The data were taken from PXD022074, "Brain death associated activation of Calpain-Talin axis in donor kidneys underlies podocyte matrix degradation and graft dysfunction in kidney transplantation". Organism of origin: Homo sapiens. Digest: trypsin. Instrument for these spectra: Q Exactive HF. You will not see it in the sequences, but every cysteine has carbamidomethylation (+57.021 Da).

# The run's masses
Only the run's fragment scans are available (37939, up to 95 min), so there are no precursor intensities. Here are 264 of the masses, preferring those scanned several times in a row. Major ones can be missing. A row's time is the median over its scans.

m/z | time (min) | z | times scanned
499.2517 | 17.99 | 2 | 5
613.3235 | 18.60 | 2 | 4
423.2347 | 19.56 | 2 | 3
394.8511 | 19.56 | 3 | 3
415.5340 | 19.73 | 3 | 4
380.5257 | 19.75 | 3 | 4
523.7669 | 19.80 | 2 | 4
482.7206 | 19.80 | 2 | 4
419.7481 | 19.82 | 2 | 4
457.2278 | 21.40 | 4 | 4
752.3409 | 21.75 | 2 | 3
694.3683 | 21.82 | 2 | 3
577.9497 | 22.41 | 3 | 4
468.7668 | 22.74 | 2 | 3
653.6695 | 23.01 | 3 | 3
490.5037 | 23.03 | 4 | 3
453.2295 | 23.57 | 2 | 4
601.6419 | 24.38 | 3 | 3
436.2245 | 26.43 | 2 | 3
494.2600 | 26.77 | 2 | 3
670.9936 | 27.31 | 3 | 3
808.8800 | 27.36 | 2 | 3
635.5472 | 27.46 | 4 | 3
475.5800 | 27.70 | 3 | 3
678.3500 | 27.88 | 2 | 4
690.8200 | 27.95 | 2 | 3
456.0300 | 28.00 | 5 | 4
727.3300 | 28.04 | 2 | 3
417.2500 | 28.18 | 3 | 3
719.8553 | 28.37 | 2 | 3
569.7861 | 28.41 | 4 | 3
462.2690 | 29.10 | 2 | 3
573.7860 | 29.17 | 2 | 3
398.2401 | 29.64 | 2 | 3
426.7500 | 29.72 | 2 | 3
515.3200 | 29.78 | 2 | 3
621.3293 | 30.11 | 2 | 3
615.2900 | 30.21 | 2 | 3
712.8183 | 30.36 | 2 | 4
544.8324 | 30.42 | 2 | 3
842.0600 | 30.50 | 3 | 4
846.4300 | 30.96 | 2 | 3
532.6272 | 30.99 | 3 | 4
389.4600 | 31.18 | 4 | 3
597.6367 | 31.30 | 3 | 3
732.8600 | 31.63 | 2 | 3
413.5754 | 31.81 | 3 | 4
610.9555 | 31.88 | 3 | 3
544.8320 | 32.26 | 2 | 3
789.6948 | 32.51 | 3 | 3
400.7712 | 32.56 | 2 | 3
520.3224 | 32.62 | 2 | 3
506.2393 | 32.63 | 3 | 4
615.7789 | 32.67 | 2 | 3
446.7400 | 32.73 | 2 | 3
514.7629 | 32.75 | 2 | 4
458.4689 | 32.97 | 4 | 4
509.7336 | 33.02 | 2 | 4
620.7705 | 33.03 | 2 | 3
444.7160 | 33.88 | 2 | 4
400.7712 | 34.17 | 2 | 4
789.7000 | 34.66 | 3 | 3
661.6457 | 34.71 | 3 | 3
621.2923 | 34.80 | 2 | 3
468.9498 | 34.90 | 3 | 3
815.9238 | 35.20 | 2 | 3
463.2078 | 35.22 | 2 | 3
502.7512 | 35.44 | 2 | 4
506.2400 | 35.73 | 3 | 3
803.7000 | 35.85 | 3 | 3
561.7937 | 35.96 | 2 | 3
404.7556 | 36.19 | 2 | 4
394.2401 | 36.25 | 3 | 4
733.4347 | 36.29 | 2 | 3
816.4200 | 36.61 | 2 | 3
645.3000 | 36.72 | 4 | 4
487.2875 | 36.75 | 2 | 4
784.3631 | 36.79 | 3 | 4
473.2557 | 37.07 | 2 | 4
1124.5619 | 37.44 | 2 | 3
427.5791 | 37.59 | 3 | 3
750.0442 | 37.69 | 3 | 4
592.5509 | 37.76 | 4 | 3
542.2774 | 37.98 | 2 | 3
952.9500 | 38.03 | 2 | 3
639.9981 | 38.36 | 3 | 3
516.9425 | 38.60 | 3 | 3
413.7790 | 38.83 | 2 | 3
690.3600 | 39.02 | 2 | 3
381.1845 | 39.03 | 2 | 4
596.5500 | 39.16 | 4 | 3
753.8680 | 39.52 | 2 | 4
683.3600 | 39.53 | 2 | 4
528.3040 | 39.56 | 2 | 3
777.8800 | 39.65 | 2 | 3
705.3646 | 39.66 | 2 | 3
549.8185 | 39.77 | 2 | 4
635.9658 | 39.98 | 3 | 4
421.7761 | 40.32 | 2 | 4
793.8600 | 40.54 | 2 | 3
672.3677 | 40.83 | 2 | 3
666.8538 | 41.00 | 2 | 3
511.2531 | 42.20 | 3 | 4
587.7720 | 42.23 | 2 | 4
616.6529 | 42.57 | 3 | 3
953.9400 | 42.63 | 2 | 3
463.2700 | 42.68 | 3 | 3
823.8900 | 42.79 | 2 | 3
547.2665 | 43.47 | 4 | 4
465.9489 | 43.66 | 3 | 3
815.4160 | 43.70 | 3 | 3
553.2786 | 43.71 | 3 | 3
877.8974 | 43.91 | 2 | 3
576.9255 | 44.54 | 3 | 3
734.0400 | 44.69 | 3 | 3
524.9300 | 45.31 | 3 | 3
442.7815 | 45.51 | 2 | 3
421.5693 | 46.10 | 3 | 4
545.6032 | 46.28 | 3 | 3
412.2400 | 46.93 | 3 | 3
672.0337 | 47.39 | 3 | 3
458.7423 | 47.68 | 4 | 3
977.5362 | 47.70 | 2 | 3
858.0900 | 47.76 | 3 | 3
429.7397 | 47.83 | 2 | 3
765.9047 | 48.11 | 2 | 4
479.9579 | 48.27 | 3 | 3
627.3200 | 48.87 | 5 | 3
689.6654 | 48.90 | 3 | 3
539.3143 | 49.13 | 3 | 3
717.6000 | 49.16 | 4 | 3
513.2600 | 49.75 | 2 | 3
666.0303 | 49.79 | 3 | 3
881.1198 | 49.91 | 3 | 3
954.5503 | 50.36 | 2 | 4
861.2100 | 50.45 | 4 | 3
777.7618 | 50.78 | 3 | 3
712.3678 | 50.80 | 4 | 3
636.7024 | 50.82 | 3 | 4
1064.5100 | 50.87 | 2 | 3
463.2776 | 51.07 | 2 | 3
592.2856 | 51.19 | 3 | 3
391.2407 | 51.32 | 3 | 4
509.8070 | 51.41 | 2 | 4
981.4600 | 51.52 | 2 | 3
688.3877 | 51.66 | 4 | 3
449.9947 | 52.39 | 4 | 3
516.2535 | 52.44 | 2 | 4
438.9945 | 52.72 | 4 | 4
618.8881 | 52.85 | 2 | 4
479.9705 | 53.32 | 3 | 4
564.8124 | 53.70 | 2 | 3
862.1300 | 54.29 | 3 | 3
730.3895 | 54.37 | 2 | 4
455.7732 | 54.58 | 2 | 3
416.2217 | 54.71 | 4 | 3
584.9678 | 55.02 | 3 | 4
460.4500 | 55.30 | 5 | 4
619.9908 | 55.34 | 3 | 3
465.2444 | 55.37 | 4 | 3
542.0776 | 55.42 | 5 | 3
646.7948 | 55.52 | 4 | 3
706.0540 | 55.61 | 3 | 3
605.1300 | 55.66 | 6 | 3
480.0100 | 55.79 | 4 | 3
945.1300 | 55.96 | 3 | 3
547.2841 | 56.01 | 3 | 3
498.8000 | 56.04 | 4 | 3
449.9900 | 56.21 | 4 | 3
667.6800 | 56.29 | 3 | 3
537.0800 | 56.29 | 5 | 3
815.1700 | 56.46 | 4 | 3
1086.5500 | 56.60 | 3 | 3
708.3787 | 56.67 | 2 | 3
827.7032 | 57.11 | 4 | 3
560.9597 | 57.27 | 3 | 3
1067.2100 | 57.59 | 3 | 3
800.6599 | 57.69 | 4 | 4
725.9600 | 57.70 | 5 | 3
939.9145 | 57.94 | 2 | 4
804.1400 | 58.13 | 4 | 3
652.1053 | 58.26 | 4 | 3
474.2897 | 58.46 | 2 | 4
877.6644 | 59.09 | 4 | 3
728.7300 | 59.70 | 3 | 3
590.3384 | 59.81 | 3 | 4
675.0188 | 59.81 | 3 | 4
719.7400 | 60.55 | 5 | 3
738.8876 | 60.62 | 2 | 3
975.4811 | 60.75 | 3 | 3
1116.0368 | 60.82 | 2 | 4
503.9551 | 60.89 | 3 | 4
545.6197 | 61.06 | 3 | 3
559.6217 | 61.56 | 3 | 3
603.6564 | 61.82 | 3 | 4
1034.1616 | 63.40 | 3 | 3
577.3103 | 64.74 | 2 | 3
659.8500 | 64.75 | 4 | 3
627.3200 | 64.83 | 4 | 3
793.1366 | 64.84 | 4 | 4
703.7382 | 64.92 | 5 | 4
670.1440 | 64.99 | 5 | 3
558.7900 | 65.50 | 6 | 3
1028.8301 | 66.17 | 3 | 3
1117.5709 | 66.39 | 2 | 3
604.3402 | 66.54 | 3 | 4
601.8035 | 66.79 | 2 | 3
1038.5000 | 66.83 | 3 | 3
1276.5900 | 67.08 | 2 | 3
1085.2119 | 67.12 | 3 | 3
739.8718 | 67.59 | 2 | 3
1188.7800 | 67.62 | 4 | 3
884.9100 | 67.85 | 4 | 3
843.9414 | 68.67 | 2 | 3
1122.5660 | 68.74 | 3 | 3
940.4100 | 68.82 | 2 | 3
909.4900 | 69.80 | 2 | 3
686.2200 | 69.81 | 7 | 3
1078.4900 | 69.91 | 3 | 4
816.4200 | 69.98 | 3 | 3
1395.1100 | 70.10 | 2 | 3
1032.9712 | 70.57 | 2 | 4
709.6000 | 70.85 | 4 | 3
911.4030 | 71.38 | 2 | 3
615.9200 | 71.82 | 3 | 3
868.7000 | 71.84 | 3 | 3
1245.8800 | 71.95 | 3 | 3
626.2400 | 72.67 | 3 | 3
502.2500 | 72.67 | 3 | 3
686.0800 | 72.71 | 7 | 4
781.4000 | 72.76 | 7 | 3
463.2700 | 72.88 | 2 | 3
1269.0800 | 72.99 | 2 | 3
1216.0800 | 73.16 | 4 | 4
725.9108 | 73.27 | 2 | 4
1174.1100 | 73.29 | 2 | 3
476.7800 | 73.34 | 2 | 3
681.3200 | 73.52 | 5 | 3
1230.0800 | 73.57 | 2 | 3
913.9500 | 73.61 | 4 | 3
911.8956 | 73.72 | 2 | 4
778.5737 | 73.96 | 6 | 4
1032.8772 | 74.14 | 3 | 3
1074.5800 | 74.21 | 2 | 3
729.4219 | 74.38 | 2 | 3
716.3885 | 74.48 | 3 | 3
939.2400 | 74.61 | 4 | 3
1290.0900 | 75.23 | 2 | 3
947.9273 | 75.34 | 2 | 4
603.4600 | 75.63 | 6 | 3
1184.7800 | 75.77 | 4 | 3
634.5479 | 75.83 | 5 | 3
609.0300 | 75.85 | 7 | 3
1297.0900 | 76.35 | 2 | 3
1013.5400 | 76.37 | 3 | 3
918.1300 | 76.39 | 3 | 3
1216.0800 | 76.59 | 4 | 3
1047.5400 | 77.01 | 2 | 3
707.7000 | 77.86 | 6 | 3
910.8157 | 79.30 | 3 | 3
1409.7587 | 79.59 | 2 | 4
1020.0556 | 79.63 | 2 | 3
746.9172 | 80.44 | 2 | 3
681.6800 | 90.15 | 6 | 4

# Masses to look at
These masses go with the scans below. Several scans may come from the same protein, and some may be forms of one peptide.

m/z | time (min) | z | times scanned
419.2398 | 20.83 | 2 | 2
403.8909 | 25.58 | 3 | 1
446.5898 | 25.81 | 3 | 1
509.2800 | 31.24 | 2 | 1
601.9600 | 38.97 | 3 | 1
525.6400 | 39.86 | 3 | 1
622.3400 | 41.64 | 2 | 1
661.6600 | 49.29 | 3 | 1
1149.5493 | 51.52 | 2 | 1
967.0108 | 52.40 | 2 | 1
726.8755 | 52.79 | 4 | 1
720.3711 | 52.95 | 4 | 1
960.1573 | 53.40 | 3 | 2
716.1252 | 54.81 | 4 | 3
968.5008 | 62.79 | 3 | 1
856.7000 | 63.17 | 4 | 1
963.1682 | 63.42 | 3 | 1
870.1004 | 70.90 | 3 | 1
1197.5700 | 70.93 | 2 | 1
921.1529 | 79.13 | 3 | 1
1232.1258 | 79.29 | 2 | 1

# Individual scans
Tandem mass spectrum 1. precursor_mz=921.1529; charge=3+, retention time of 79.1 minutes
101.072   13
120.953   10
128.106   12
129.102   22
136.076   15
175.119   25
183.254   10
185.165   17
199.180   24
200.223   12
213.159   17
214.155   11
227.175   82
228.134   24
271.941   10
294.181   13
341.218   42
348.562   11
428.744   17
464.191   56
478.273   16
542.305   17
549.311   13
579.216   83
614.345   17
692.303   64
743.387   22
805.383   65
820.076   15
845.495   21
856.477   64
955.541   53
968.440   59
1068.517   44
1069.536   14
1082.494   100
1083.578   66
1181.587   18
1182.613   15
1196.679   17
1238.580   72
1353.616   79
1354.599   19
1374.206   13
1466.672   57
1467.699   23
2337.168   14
Interpretation: LGKSEVELVQLVIDGVNYLIDCER (confidence 99%)
From: Creatine kinase U-type, mitochondrial (CKMT1A, P12532)
Matched peaks:
mz,ion
101.072,imm. Q
136.076,imm. Y
175.119,y1
185.165,int. LV-CO
199.180,int. LI-CO
213.159,int. LV
227.175,int. LI
228.134,int. VQ
341.218,int. LVQ
428.744,b8^2+
464.191,y3
478.273,b9^2+
542.305,b10^2+
579.216,y4
614.345,b6
692.303,y5
743.387,b7
805.383,y6
856.477,b8
955.541,b9
968.440,y7
1082.494,y8
1196.679,b11
1238.580,y10
1353.616,y11
1466.672,y12

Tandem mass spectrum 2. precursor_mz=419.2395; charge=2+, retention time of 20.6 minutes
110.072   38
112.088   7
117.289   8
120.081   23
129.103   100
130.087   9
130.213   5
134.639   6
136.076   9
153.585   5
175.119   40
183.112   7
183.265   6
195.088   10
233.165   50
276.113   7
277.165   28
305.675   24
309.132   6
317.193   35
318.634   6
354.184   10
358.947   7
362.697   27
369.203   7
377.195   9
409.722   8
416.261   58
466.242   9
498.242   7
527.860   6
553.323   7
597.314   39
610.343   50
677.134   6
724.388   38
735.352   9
Interpretation: INGHVAAR (confidence 99%)
From: Branched-chain alpha-ketoacid dehydrogenase kinase (BCKDK, O14874)
Matched peaks:
mz,ion
110.072,imm. H
112.088,imm. R-NH3
175.119,y1
195.088,int. GH
277.165,y5^2+
305.675,y6^2+
309.132,int. NGH
317.193,y3
354.184,y7-NH3^2+
362.697,y7^2+
416.261,y4
553.323,y5
610.343,y6
724.388,y7

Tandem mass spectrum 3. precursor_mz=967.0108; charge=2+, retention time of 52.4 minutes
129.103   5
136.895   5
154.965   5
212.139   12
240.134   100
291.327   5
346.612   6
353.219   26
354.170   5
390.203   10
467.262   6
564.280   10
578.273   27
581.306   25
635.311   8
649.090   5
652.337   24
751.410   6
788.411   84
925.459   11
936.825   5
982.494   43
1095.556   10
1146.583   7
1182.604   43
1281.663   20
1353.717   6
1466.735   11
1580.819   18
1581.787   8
Interpretation: (+26.02)-VNINGGAVSLGHPIGMSGAR (confidence 85%)
From: Acetyl-CoA acetyltransferase, mitochondrial (ACAT1, P24752)
Matched peaks:
mz,ion
212.139,a2
240.134,b2
353.219,b3
390.203,y4
467.262,b4
564.280,b6-NH3
578.273,y6
581.306,b6
635.311,b7-NH3
652.337,b7
751.410,b8
788.411,y8
925.459,y9
982.494,y10
1095.556,y11
1182.604,y12
1281.663,y13
1466.735,y16
1580.819,y17

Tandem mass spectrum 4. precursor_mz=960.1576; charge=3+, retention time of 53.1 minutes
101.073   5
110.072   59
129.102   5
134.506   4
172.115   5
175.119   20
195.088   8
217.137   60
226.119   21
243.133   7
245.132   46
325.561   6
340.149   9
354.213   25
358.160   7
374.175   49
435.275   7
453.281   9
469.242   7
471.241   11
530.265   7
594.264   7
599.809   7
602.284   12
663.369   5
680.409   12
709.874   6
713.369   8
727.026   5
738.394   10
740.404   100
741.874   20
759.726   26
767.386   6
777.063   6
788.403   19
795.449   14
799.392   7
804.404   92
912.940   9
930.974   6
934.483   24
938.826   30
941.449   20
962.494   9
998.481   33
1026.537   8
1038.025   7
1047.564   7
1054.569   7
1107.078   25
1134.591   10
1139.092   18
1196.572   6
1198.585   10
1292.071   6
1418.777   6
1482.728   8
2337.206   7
Interpretation: MLEIDPQKVNIN(+0.98)GGAVSLGHPIGM(+15.99)SGAR (confidence 98%)
From: Acetyl-CoA acetyltransferase, mitochondrial (ACAT1, P24752)
Matched peaks:
mz,ion
110.072,imm. H
175.119,y1
195.088,int. GH
217.137,a2
226.119,int. PQ
243.133,int. LE
245.132,b2
340.149,int. EID-H2O
354.213,int. PQK
358.160,int. EID
374.175,b3
453.281,int. PQKV
469.242,b4-H2O
471.241,y9^2+
530.265,y6-CH4SO
594.264,y6
599.809,y12^2+
602.284,b5
680.409,int. PQKVNI
709.874,y16-CH4SO^2+
713.369,y15^2+
740.404,y8-CH4SO
741.874,y16^2+
799.392,y17^2+
804.404,y8
912.940,y19^2+
934.483,y10-CH4SO
938.826,prec-CH4SO^3+
941.449,y9
962.494,y20^2+
998.481,y10
1026.537,y21^2+
1038.025,b20^2+
1047.564,y11-CH4SO
1054.569,b9
1134.591,b22-NH3^2+
1139.092,y23^2+
1198.585,y12
1482.728,y16

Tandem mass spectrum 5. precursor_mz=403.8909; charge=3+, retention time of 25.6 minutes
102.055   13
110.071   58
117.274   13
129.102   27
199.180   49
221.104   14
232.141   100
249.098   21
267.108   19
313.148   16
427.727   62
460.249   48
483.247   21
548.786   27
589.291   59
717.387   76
Interpretation: LLEHKEIDGR (confidence 99%)
From: 26S proteasome regulatory subunit 10B (PSMC6, P62333)
Matched peaks:
mz,ion
102.055,imm. E
110.071,imm. H
199.180,a2
232.141,y2
249.098,int. EH-H2O
267.108,int. EH
427.727,y7^2+
460.249,y4
483.247,y8-H2O^2+
548.786,y9^2+
589.291,y5
717.387,y6

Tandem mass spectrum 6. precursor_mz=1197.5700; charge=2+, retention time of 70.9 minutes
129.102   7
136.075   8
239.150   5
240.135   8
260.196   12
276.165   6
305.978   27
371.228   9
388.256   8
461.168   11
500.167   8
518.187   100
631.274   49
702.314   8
Interpretation: (-17.03)-QGEYGLASICNGGGGASAM(+15.99)LIQKL (confidence 90%)
From: Acetyl-CoA acetyltransferase, mitochondrial (ACAT1, P24752)
Matched peaks:
mz,ion
136.075,imm. Y
260.196,y2
371.228,y3-NH3
388.256,y3
461.168,b4
518.187,b5
631.274,b6
702.314,b7

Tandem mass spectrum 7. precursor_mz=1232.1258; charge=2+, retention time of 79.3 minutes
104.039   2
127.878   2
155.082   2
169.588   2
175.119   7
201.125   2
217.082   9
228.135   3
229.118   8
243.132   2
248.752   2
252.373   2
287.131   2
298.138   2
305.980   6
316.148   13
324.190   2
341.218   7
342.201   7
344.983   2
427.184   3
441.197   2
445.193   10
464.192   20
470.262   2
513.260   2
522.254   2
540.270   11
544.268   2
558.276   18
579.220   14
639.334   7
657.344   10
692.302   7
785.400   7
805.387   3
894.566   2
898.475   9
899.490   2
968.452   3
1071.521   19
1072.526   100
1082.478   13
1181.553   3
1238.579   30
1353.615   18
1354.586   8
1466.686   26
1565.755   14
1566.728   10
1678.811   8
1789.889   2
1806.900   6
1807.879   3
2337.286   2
Relative to scan 1, this peptide measures about 298.20 Da lighter. The peaks in common include that scan's y4, y5, y6, y7, y8, y10, y11 and y12. Moved by the same mass: that scan's b6 to 316.148 (b3 here), b7 to 445.193 (b4 here), b8 to 558.276 (b5 here), b9 to 657.344 (b6 here), b11 to 898.475 (b8 here).
Interpretation: SEVELVQLVIDGVNYLIDCER (confidence 99%)
From: Creatine kinase U-type, mitochondrial (CKMT1A, P12532)
Matched peaks:
mz,ion
175.119,y1
217.082,b2
228.135,int. VQ
229.118,int. EV
243.132,int. EL
287.131,y2-NH3
298.138,b3-H2O
316.148,b3
324.190,int. VEL-H2O
341.218,int. LVQ
342.201,int. VEL
427.184,b4-H2O
445.193,b4
464.192,y3
470.262,int. ELVQ
540.270,b5-H2O
558.276,b5
579.220,y4
639.334,b6-H2O
657.344,b6
692.302,y5
785.400,b7
805.387,y6
898.475,b8
968.452,y7
1082.478,y8
1181.553,y9
1238.579,y10
1353.615,y11
1466.686,y12
1565.755,y13
1789.889,y15-NH3
1806.900,y15

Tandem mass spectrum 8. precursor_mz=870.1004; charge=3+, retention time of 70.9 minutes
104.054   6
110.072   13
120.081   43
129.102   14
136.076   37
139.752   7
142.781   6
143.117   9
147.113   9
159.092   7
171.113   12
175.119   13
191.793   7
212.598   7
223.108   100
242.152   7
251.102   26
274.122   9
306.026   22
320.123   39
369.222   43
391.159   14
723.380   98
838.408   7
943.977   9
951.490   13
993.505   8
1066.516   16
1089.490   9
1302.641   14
Interpretation: SYSAVDVLQTLEHVDLDPQEPPR (confidence 90%)
From: Malonyl-CoA-acyl carrier protein transacylase, mitochondrial (MCAT, Q8IVS2)
Matched peaks:
mz,ion
110.072,imm. H
136.076,imm. Y
143.117,int. AV-CO
171.113,int. AV
175.119,y1
223.108,a2
242.152,int. LQ
251.102,b2
320.123,b3-H2O
369.222,y3
391.159,b4-H2O
723.380,y6
838.408,y7
943.977,y16^2+
951.490,y8
993.505,y17^2+
1066.516,y9
1302.641,y11

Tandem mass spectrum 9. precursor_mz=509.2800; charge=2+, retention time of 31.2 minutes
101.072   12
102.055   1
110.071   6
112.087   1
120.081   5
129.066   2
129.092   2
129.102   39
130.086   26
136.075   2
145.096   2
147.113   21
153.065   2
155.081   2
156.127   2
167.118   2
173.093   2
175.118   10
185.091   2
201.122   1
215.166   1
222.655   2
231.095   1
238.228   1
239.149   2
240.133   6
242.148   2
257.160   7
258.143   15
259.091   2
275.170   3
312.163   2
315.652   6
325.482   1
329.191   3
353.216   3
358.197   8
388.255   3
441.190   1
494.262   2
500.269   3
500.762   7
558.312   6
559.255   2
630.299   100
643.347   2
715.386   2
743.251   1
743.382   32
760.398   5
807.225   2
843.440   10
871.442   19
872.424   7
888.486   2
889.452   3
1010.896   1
Interpretation: TVSVNEIQK (confidence 65%)
From: Xin actin-binding repeat-containing protein 2 (XIRP2, A4UGR9), if the peptide is right
Matched peaks:
mz,ion
101.072,imm. Q
102.055,imm. E
129.102,y1-H2O
130.086,y1-NH3
147.113,y1
201.122,b2
242.148,int. IQ
257.160,y2-H2O
258.143,y2-NH3
275.170,y2
388.255,y3
500.269,prec-H2O^2+
500.762,prec-NH3^2+
630.299,b6
743.382,b7
871.442,b8

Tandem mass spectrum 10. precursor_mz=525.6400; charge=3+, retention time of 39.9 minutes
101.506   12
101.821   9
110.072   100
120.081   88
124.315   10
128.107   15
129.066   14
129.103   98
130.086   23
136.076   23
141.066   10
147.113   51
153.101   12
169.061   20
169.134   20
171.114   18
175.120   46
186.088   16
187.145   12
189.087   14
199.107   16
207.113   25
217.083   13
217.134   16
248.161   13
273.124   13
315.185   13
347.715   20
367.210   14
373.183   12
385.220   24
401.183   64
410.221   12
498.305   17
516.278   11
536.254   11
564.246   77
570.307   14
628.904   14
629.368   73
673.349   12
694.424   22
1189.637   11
Interpretation: GQDIRIPTPVIHTK (confidence 99%)
From: Creatine kinase U-type, mitochondrial (CKMT1A, P12532)
Matched peaks:
mz,ion
110.072,imm. H
129.103,y1-H2O
130.086,y1-NH3
147.113,y1
169.061,b2-NH3
186.088,b2
248.161,y2
347.715,y6^2+
367.210,y3-H2O
385.220,y3
498.305,y4
694.424,y6

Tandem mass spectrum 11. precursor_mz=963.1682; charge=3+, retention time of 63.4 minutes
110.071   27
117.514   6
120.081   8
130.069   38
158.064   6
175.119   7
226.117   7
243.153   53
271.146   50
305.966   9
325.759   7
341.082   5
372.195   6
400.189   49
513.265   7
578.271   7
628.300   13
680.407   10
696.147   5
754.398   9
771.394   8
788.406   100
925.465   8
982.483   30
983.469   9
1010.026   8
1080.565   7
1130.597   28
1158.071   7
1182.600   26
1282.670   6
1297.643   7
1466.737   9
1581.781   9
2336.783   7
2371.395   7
Interpretation: (+26.02)-MLEIDPQKVNINGGAVSLGHPIGMSGAR (confidence 40%)
From: Acetyl-CoA acetyltransferase, mitochondrial (ACAT1, P24752), if the peptide is right
Matched peaks:
mz,ion
110.071,imm. H
130.069,a1
158.064,b1
175.119,y1
226.117,int. PQ
243.153,a2
271.146,b2
372.195,a3
400.189,b3
513.265,b4
578.271,y6
628.300,b5
680.407,int. PQKVNI
788.406,y8
925.465,y9
982.483,y10
1080.565,b9
1130.597,y23^2+
1182.600,y12
1466.737,y16

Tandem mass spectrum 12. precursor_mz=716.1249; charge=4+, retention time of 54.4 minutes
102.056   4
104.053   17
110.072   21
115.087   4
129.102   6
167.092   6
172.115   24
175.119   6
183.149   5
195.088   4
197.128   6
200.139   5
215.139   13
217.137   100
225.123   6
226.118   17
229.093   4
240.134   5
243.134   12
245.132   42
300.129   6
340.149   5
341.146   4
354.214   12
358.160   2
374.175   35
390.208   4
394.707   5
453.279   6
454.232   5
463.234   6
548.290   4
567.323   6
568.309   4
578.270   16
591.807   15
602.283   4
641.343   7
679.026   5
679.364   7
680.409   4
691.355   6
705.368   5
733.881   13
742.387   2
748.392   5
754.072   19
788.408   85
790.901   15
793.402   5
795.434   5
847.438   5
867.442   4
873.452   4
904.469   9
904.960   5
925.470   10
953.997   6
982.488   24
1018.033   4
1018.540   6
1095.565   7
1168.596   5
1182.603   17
Against scan 4, this peptide measures about 16.98 Da lighter. Shared peaks include scan 4's b2, b3, b5 and y1. Moved by the same mass, divided by the ion's charge: that scan's y19^2+ to 904.469, y20^2+ to 953.997, y21^2+ to 1018.033.
Interpretation: MLEIDPQKVNINGGAVSLGHPIGMSGAR (confidence 99%)
From: Acetyl-CoA acetyltransferase, mitochondrial (ACAT1, P24752)
Matched peaks:
mz,ion
102.056,imm. E
104.053,imm. M
110.072,imm. H
167.092,int. GH-CO
175.119,y1
195.088,int. GH
215.139,int. LE-CO
217.137,a2
225.123,int. LE-H2O
226.118,int. PQ
229.093,int. NGG
243.134,int. LE
245.132,b2
300.129,int. NGGA
340.149,int. EID-H2O
341.146,int. DPQ
354.214,int. PQK
358.160,int. EID
374.175,b3
390.208,y4
394.707,y8^2+
453.279,int. PQKV
454.232,y9-H2O^2+
463.234,y9^2+
548.290,y11^2+
567.323,int. PQKVN
578.270,y6
591.807,y12^2+
602.283,b5
641.343,b11^2+
679.026,y21^3+
679.364,y21^3+ isotope
680.409,int. PQKVNI
691.355,y7
705.368,y15^2+
733.881,y16^2+
754.072,y23^3+
788.408,y8
790.901,b15^2+
847.438,y18^2+
904.469,y19^2+
925.470,y9
953.997,y20^2+
982.488,y10
1018.033,y21^2+
1018.540,y21^2+ isotope
1095.565,y11
1168.596,b10
1182.603,y12

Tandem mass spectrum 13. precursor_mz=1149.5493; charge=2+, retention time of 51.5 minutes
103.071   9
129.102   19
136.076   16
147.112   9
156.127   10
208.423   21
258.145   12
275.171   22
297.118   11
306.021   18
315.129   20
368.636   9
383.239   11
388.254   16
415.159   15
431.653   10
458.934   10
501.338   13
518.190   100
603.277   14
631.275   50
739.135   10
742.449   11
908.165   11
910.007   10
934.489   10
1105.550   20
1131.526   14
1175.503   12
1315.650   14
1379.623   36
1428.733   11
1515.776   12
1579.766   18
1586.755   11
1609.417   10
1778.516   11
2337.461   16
Interpretation: QGEYGLASICNGGGGASAM(+15.99)LIQK (confidence 90%)
From: Acetyl-CoA acetyltransferase, mitochondrial (ACAT1, P24752)
Matched peaks:
mz,ion
129.102,y1-H2O
136.076,imm. Y
147.112,y1
258.145,y2-NH3
275.171,y2
297.118,b3-H2O
315.129,b3
388.254,y3
501.338,y4
518.190,b5-NH3
631.275,b6-NH3
934.489,y9
1105.550,y12
1175.503,b11-H2O
1379.623,y14
1579.766,y16

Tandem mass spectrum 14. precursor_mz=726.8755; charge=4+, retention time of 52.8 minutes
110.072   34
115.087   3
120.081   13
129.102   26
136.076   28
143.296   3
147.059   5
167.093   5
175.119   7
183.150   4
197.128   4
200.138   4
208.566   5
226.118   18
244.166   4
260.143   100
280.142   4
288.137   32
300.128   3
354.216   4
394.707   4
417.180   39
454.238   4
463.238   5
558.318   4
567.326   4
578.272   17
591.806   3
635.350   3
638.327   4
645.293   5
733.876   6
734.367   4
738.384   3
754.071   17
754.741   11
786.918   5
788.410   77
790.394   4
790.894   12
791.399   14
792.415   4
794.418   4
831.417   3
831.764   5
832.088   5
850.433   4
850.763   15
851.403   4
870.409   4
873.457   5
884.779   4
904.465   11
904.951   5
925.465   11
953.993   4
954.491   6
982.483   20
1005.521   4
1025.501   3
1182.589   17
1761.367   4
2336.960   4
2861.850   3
Relative to scan 12, this peptide measures about 43.00 Da heavier. The peaks in common include that scan's y9^2+, y10, y12, y12^2+, y16^2+, y19^2+, y20^2+ and y23^3+. Moved by the same mass: scan 12's b2 to 288.137, b3 to 417.180, b5 to 645.293.
Interpretation: (+43.01)-MLEIDPQKVNINGGAVSLGHPIGMSGAR (confidence 85%)
From: Acetyl-CoA acetyltransferase, mitochondrial (ACAT1, P24752)
Matched peaks:
mz,ion
110.072,imm. H
147.059,a1
175.119,y1
226.118,int. PQ
260.143,a2
288.137,b2
300.128,int. NGGA
354.216,int. PQK
394.707,y8^2+
417.180,b3
454.238,y9-H2O^2+
463.238,y9^2+
567.326,int. PQKVN
578.272,y6
591.806,y12^2+
645.293,b5
733.876,y16^2+
754.071,y23^3+
788.410,y8
790.894,y17^2+
791.399,y17^2+ isotope
792.415,y24^3+
870.409,b7
904.465,y19^2+
925.465,y9
953.993,y20^2+
954.491,y20^2+ isotope
982.483,y10
1182.589,y12

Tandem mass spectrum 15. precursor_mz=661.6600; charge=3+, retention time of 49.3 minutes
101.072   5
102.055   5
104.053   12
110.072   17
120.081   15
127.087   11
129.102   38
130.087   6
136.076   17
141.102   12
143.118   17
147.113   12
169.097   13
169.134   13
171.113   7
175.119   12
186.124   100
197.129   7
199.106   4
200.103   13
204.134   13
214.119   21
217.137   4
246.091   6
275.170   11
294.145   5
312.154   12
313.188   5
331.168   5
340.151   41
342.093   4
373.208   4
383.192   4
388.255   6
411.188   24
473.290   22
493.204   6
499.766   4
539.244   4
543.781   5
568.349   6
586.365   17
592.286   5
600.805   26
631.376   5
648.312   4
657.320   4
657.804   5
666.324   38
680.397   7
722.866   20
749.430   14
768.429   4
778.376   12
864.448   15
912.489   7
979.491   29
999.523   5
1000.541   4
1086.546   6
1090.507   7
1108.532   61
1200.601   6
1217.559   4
Interpretation: (-17.03)-QDLAQLMNSSGSHKDLAGK (confidence 99%)
From: COP9 signalosome complex subunit 4 (COPS4, Q9BT78)
Matched peaks:
mz,ion
101.072,imm. Q
104.053,imm. M
110.072,imm. H
129.102,y1-H2O
130.087,y1-NH3
147.113,y1
186.124,y2-H2O
204.134,y2
275.170,y3
312.154,a3
313.188,int. LAQ
340.151,b3
383.192,a4
388.255,y4
411.188,b4
539.244,b5
543.781,y11^2+
592.286,y12-NH3^2+
600.805,y12^2+
631.376,y6
657.320,y13-H2O^2+
657.804,y13-NH3^2+
666.324,y13^2+
722.866,y14^2+
768.429,y7
778.376,y15-NH3^2+
912.489,y9
999.523,y10
1086.546,y11
1200.601,y12

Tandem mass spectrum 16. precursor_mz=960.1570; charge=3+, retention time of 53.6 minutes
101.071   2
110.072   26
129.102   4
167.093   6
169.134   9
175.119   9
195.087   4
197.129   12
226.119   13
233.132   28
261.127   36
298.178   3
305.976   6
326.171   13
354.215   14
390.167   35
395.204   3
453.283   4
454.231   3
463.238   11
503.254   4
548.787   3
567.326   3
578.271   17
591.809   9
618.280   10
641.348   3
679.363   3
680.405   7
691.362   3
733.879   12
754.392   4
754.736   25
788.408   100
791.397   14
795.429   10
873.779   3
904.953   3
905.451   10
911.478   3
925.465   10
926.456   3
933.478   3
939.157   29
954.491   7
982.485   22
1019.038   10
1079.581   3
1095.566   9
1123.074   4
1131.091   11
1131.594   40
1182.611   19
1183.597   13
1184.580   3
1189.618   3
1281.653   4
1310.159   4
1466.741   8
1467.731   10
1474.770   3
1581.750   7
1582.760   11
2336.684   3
Relative to scan 12, this peptide measures about 16.98 Da heavier. Shared peaks include scan 12's y8, y9, y9^2+, y10, y11, y12, y12^2+ and y16^2+.
Interpretation: M(+15.99)LEIDPQKVNIN(+0.98)GGAVSLGHPIGMSGAR (confidence 98%)
From: Acetyl-CoA acetyltransferase, mitochondrial (ACAT1, P24752)
Matched peaks:
mz,ion
101.071,imm. Q
110.072,imm. H
167.093,int. GH-CO
175.119,y1
195.087,int. GH
197.129,b2-CH4SO
226.119,int. PQ
233.132,a2
261.127,b2
326.171,b3-CH4SO
354.215,int. PQK
390.167,b3
395.204,int. SLGH
453.283,int. PQKV
454.231,y9-H2O^2+
463.238,y9^2+
503.254,b4
567.326,int. PQKVN
578.271,y6
591.809,y12^2+
618.280,b5
641.348,y13^2+
680.405,int. PQKVNI
691.362,y7
733.879,y16^2+
788.408,y8
791.397,y17^2+
904.953,y19^2+
925.465,y9
954.491,y20^2+
982.485,y10
1095.566,y11
1131.091,y23^2+
1182.611,y12
1184.580,b10
1281.653,y13
1466.741,y16
1581.750,y17
1582.760,y17 isotope

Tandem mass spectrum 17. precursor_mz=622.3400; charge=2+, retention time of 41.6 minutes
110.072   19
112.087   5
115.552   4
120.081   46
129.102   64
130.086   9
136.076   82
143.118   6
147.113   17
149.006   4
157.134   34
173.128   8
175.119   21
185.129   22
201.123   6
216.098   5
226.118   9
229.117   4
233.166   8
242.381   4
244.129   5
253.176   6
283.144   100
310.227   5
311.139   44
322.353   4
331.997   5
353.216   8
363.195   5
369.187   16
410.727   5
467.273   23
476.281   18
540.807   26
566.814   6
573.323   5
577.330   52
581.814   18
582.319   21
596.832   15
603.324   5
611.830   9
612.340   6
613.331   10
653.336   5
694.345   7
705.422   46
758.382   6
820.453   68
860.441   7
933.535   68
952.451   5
Interpretation: YFLDKTLTSR (confidence 99%)
From: Branched-chain alpha-ketoacid dehydrogenase kinase (BCKDK, O14874)
Matched peaks:
mz,ion
112.087,imm. R-NH3
120.081,imm. F
136.076,imm. Y
175.119,y1
201.123,int. LD-CO
229.117,int. LD
244.129,int. DK
283.144,a2
311.139,b2
353.216,y6^2+
363.195,y3
410.727,y7^2+
467.273,y8^2+
476.281,y4
540.807,y9^2+
577.330,y5
613.331,prec-H2O^2+
705.422,y6
820.453,y7
933.535,y8

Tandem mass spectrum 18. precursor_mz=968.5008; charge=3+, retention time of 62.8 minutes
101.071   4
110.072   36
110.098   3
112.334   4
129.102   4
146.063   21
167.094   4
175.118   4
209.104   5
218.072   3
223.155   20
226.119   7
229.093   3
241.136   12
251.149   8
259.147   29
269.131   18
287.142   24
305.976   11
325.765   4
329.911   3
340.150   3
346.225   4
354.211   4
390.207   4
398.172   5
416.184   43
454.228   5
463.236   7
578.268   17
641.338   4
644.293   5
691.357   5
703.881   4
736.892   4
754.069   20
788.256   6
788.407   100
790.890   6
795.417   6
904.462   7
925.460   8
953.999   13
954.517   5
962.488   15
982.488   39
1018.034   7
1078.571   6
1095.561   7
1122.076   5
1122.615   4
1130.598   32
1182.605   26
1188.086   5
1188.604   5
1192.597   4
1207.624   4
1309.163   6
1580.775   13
Relative to scan 12, the neutral mass is about 42.01 Da heavier. The peaks in common include that scan's y9, y9^2+, y10, y11, y12, y19^2+, y20^2+ and y21^2+. Shifted by that mass: scan 12's b2 to 287.142, b3 to 416.184, b5 to 644.293.
Interpretation: (+42.01)-MLEIDPQKVNINGGAVSLGHPIGMSGAR (confidence 85%)
From: Acetyl-CoA acetyltransferase, mitochondrial (ACAT1, P24752)
Matched peaks:
mz,ion
101.071,imm. Q
110.072,imm. H
146.063,a1
175.118,y1
226.119,int. PQ
229.093,int. NGG
259.147,a2
269.131,b2-H2O
287.142,b2
354.211,int. PQK
390.207,y4
398.172,b3-H2O
416.184,b3
454.228,y9-H2O^2+
463.236,y9^2+
578.268,y6
641.338,y13^2+
644.293,b5
691.357,y7
788.407,y8
790.890,y17^2+
904.462,y19^2+
925.460,y9
953.999,y20^2+
962.488,prec-H2O^3+
982.488,y10
1018.034,y21^2+
1078.571,b9-H2O
1095.561,y11
1122.076,y23-NH3^2+
1130.598,y23^2+
1182.605,y12
1192.597,b10-H2O
1309.163,y26^2+
1580.775,y17

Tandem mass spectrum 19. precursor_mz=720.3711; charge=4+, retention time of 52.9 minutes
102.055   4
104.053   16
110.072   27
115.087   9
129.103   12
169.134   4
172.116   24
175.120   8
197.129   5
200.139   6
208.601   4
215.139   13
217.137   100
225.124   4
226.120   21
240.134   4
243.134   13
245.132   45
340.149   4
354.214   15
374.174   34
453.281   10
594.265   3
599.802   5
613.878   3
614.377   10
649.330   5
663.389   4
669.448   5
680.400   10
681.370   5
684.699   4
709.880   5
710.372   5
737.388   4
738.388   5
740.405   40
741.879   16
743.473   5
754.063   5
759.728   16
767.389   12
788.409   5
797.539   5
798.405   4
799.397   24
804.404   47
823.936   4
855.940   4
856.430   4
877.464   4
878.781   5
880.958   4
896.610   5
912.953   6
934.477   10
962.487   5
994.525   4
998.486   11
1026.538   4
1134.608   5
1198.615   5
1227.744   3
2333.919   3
Same neutral mass as scan 4, in a different charge state and at about the same time. Recurring here: that scan's y8, y10, y12^2+, y16^2+, y17^2+, y19^2+, y20^2+ and y21^2+.
Interpretation: MLEIDPQKVNIN(+0.98)GGAVSLGHPIGM(+15.99)SGAR (confidence 99%)
From: Acetyl-CoA acetyltransferase, mitochondrial (ACAT1, P24752)
Matched peaks:
mz,ion
102.055,imm. E
104.053,imm. M
110.072,imm. H
175.120,y1
215.139,int. LE-CO
217.137,a2
225.124,int. LE-H2O
226.120,int. PQ
243.134,int. LE
245.132,b2
354.214,int. PQK
374.174,b3
453.281,int. PQKV
594.265,y6
599.802,y12^2+
649.330,y13^2+
684.699,y21^3+
709.880,y16-CH4SO^2+
740.405,y8-CH4SO
741.879,y16^2+
759.728,y23^3+
767.389,y17-CH4SO^2+
799.397,y17^2+
804.404,y8
823.936,y18-CH4SO^2+
855.940,y18^2+
877.464,y9-CH4SO
878.781,y26^3+
880.958,y19-CH4SO^2+
912.953,y19^2+
962.487,y20^2+
998.486,y10
1026.538,y21^2+
1134.608,b22-NH3^2+
1198.615,y12

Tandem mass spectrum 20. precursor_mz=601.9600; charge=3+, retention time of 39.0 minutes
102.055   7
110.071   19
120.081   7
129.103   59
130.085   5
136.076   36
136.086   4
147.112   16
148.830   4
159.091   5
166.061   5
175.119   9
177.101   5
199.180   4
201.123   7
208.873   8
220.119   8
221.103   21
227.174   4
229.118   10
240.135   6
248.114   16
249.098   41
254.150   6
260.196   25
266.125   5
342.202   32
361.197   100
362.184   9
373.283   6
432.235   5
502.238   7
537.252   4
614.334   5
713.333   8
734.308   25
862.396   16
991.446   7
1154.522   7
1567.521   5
Interpretation: QHLASIYEKEEDWR (confidence 99%)
From: COP9 signalosome complex subunit 4 (COPS4, Q9BT78)
Matched peaks:
mz,ion
102.055,imm. E
110.071,imm. H
136.076,imm. Y
159.091,imm. W
175.119,y1
201.123,int. SI
248.114,b2-H2O
249.098,b2-NH3
266.125,b2
361.197,y2
362.184,b3-NH3
432.235,b4-H2O
713.333,y11^2+
734.308,y5
862.396,y6
991.446,y7
1154.522,y8

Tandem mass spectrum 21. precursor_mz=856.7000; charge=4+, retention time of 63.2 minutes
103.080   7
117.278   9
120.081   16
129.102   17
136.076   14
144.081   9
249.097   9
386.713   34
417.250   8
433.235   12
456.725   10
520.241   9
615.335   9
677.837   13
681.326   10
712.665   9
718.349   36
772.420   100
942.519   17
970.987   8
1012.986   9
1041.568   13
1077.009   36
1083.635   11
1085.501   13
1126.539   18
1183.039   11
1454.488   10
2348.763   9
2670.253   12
Interpretation: QHLASIYEKEEDWRNAAQVLVGIPLETGQK via the M+1 peak (confidence 60%)
From: COP9 signalosome complex subunit 4 (COPS4, Q9BT78), if the peptide is right
Matched peaks:
mz,ion
129.102,y1-H2O
136.076,imm. Y
249.097,b2-NH3
386.713,y7^2+
433.235,y4
520.241,b5-NH3
681.326,b17^3+
772.420,y7
942.519,y9
1012.986,b17-NH3^2+
1041.568,y10
1077.009,b18-NH3^2+
1085.501,b18^2+
1126.539,b19-NH3^2+

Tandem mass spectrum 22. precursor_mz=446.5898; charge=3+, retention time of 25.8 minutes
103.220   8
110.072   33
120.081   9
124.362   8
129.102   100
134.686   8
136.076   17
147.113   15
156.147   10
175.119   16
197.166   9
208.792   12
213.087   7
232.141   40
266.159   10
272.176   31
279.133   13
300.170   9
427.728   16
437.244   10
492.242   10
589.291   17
Relative to scan 5, this peptide measures about 128.10 Da heavier. Recurring here: that scan's y2, y5 and y7^2+.
Interpretation: KLLEHKEIDGR (confidence 99%)
From: 26S proteasome regulatory subunit 10B (PSMC6, P62333)
Matched peaks:
mz,ion
110.072,imm. H
175.119,y1
232.141,y2
427.728,y7^2+
589.291,y5

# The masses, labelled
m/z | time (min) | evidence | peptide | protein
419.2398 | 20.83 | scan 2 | INGHVAAR | BCKDK
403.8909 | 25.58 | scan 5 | LLEHKEIDGR | PSMC6
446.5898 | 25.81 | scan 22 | KLLEHKEIDGR | PSMC6
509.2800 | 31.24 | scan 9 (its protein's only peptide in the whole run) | TVSVNEIQK (uncertain) | XIRP2, if the peptide is right (rests on one peptide)
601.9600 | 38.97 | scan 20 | QHLASIYEKEEDWR | COPS4
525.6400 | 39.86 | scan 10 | GQDIRIPTPVIHTK | CKMT1A
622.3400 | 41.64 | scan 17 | YFLDKTLTSR | BCKDK
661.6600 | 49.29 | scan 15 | (-17.03)-QDLAQLMNSSGSHKDLAGK | COPS4
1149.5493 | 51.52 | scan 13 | QGEYGLASICNGGGGASAM(+15.99)LIQK | ACAT1
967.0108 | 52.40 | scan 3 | (+26.02)-VNINGGAVSLGHPIGMSGAR | ACAT1
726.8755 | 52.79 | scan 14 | (+43.01)-MLEIDPQKVNINGGAVSLGHPIGMSGAR | ACAT1
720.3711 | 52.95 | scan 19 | MLEIDPQKVNIN(+0.98)GGAVSLGHPIGM(+15.99)SGAR | ACAT1
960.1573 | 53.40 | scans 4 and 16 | M(+15.99)LEIDPQKVNIN(+0.98)GGAVSLGHPIGMSGAR | ACAT1
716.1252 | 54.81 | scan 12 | MLEIDPQKVNINGGAVSLGHPIGMSGAR | ACAT1
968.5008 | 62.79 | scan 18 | (+42.01)-MLEIDPQKVNINGGAVSLGHPIGMSGAR | ACAT1
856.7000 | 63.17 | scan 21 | QHLASIYEKEEDWRNAAQVLVGIPLETGQK via the M+1 peak (uncertain) | COPS4, if the peptide is right
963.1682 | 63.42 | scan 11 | (+26.02)-MLEIDPQKVNINGGAVSLGHPIGMSGAR (only a guess) | ACAT1, if the peptide is right
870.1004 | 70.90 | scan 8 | SYSAVDVLQTLEHVDLDPQEPPR | MCAT
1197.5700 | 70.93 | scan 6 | (-17.03)-QGEYGLASICNGGGGASAM(+15.99)LIQKL | ACAT1
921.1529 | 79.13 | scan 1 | LGKSEVELVQLVIDGVNYLIDCER | CKMT1A
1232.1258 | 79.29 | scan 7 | SEVELVQLVIDGVNYLIDCER | CKMT1A

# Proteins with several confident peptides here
- Scans 1, 7 and 10: 3 peptides of Creatine kinase U-type, mitochondrial (CKMT1A, P12532). These scans cover residues 375-398 and 403-416 of its 417 residues.
- Scans 2 and 17: 2 peptides of Branched-chain alpha-ketoacid dehydrogenase kinase (BCKDK, O14874). These scans cover residues 188-197 and 254-261 of its 412 residues.
- Scans 3, 4, 6, 12, 13, 14, 16, 18 and 19: 4 peptides of Acetyl-CoA acetyltransferase, mitochondrial (ACAT1, P24752). These scans cover residues 366-393 and 404-427 of its 427 residues. Scan 11 may belong here too.
- Scans 5 and 22: 2 peptides of 26S proteasome regulatory subunit 10B (PSMC6, P62333). These scans cover residues 15-25 of its 389 residues.
- Scans 15 and 20: 2 peptides of COP9 signalosome complex subunit 4 (COPS4, Q9BT78). These scans cover residues 7-25 and 108-121 of its 406 residues. Scan 21 may belong here too.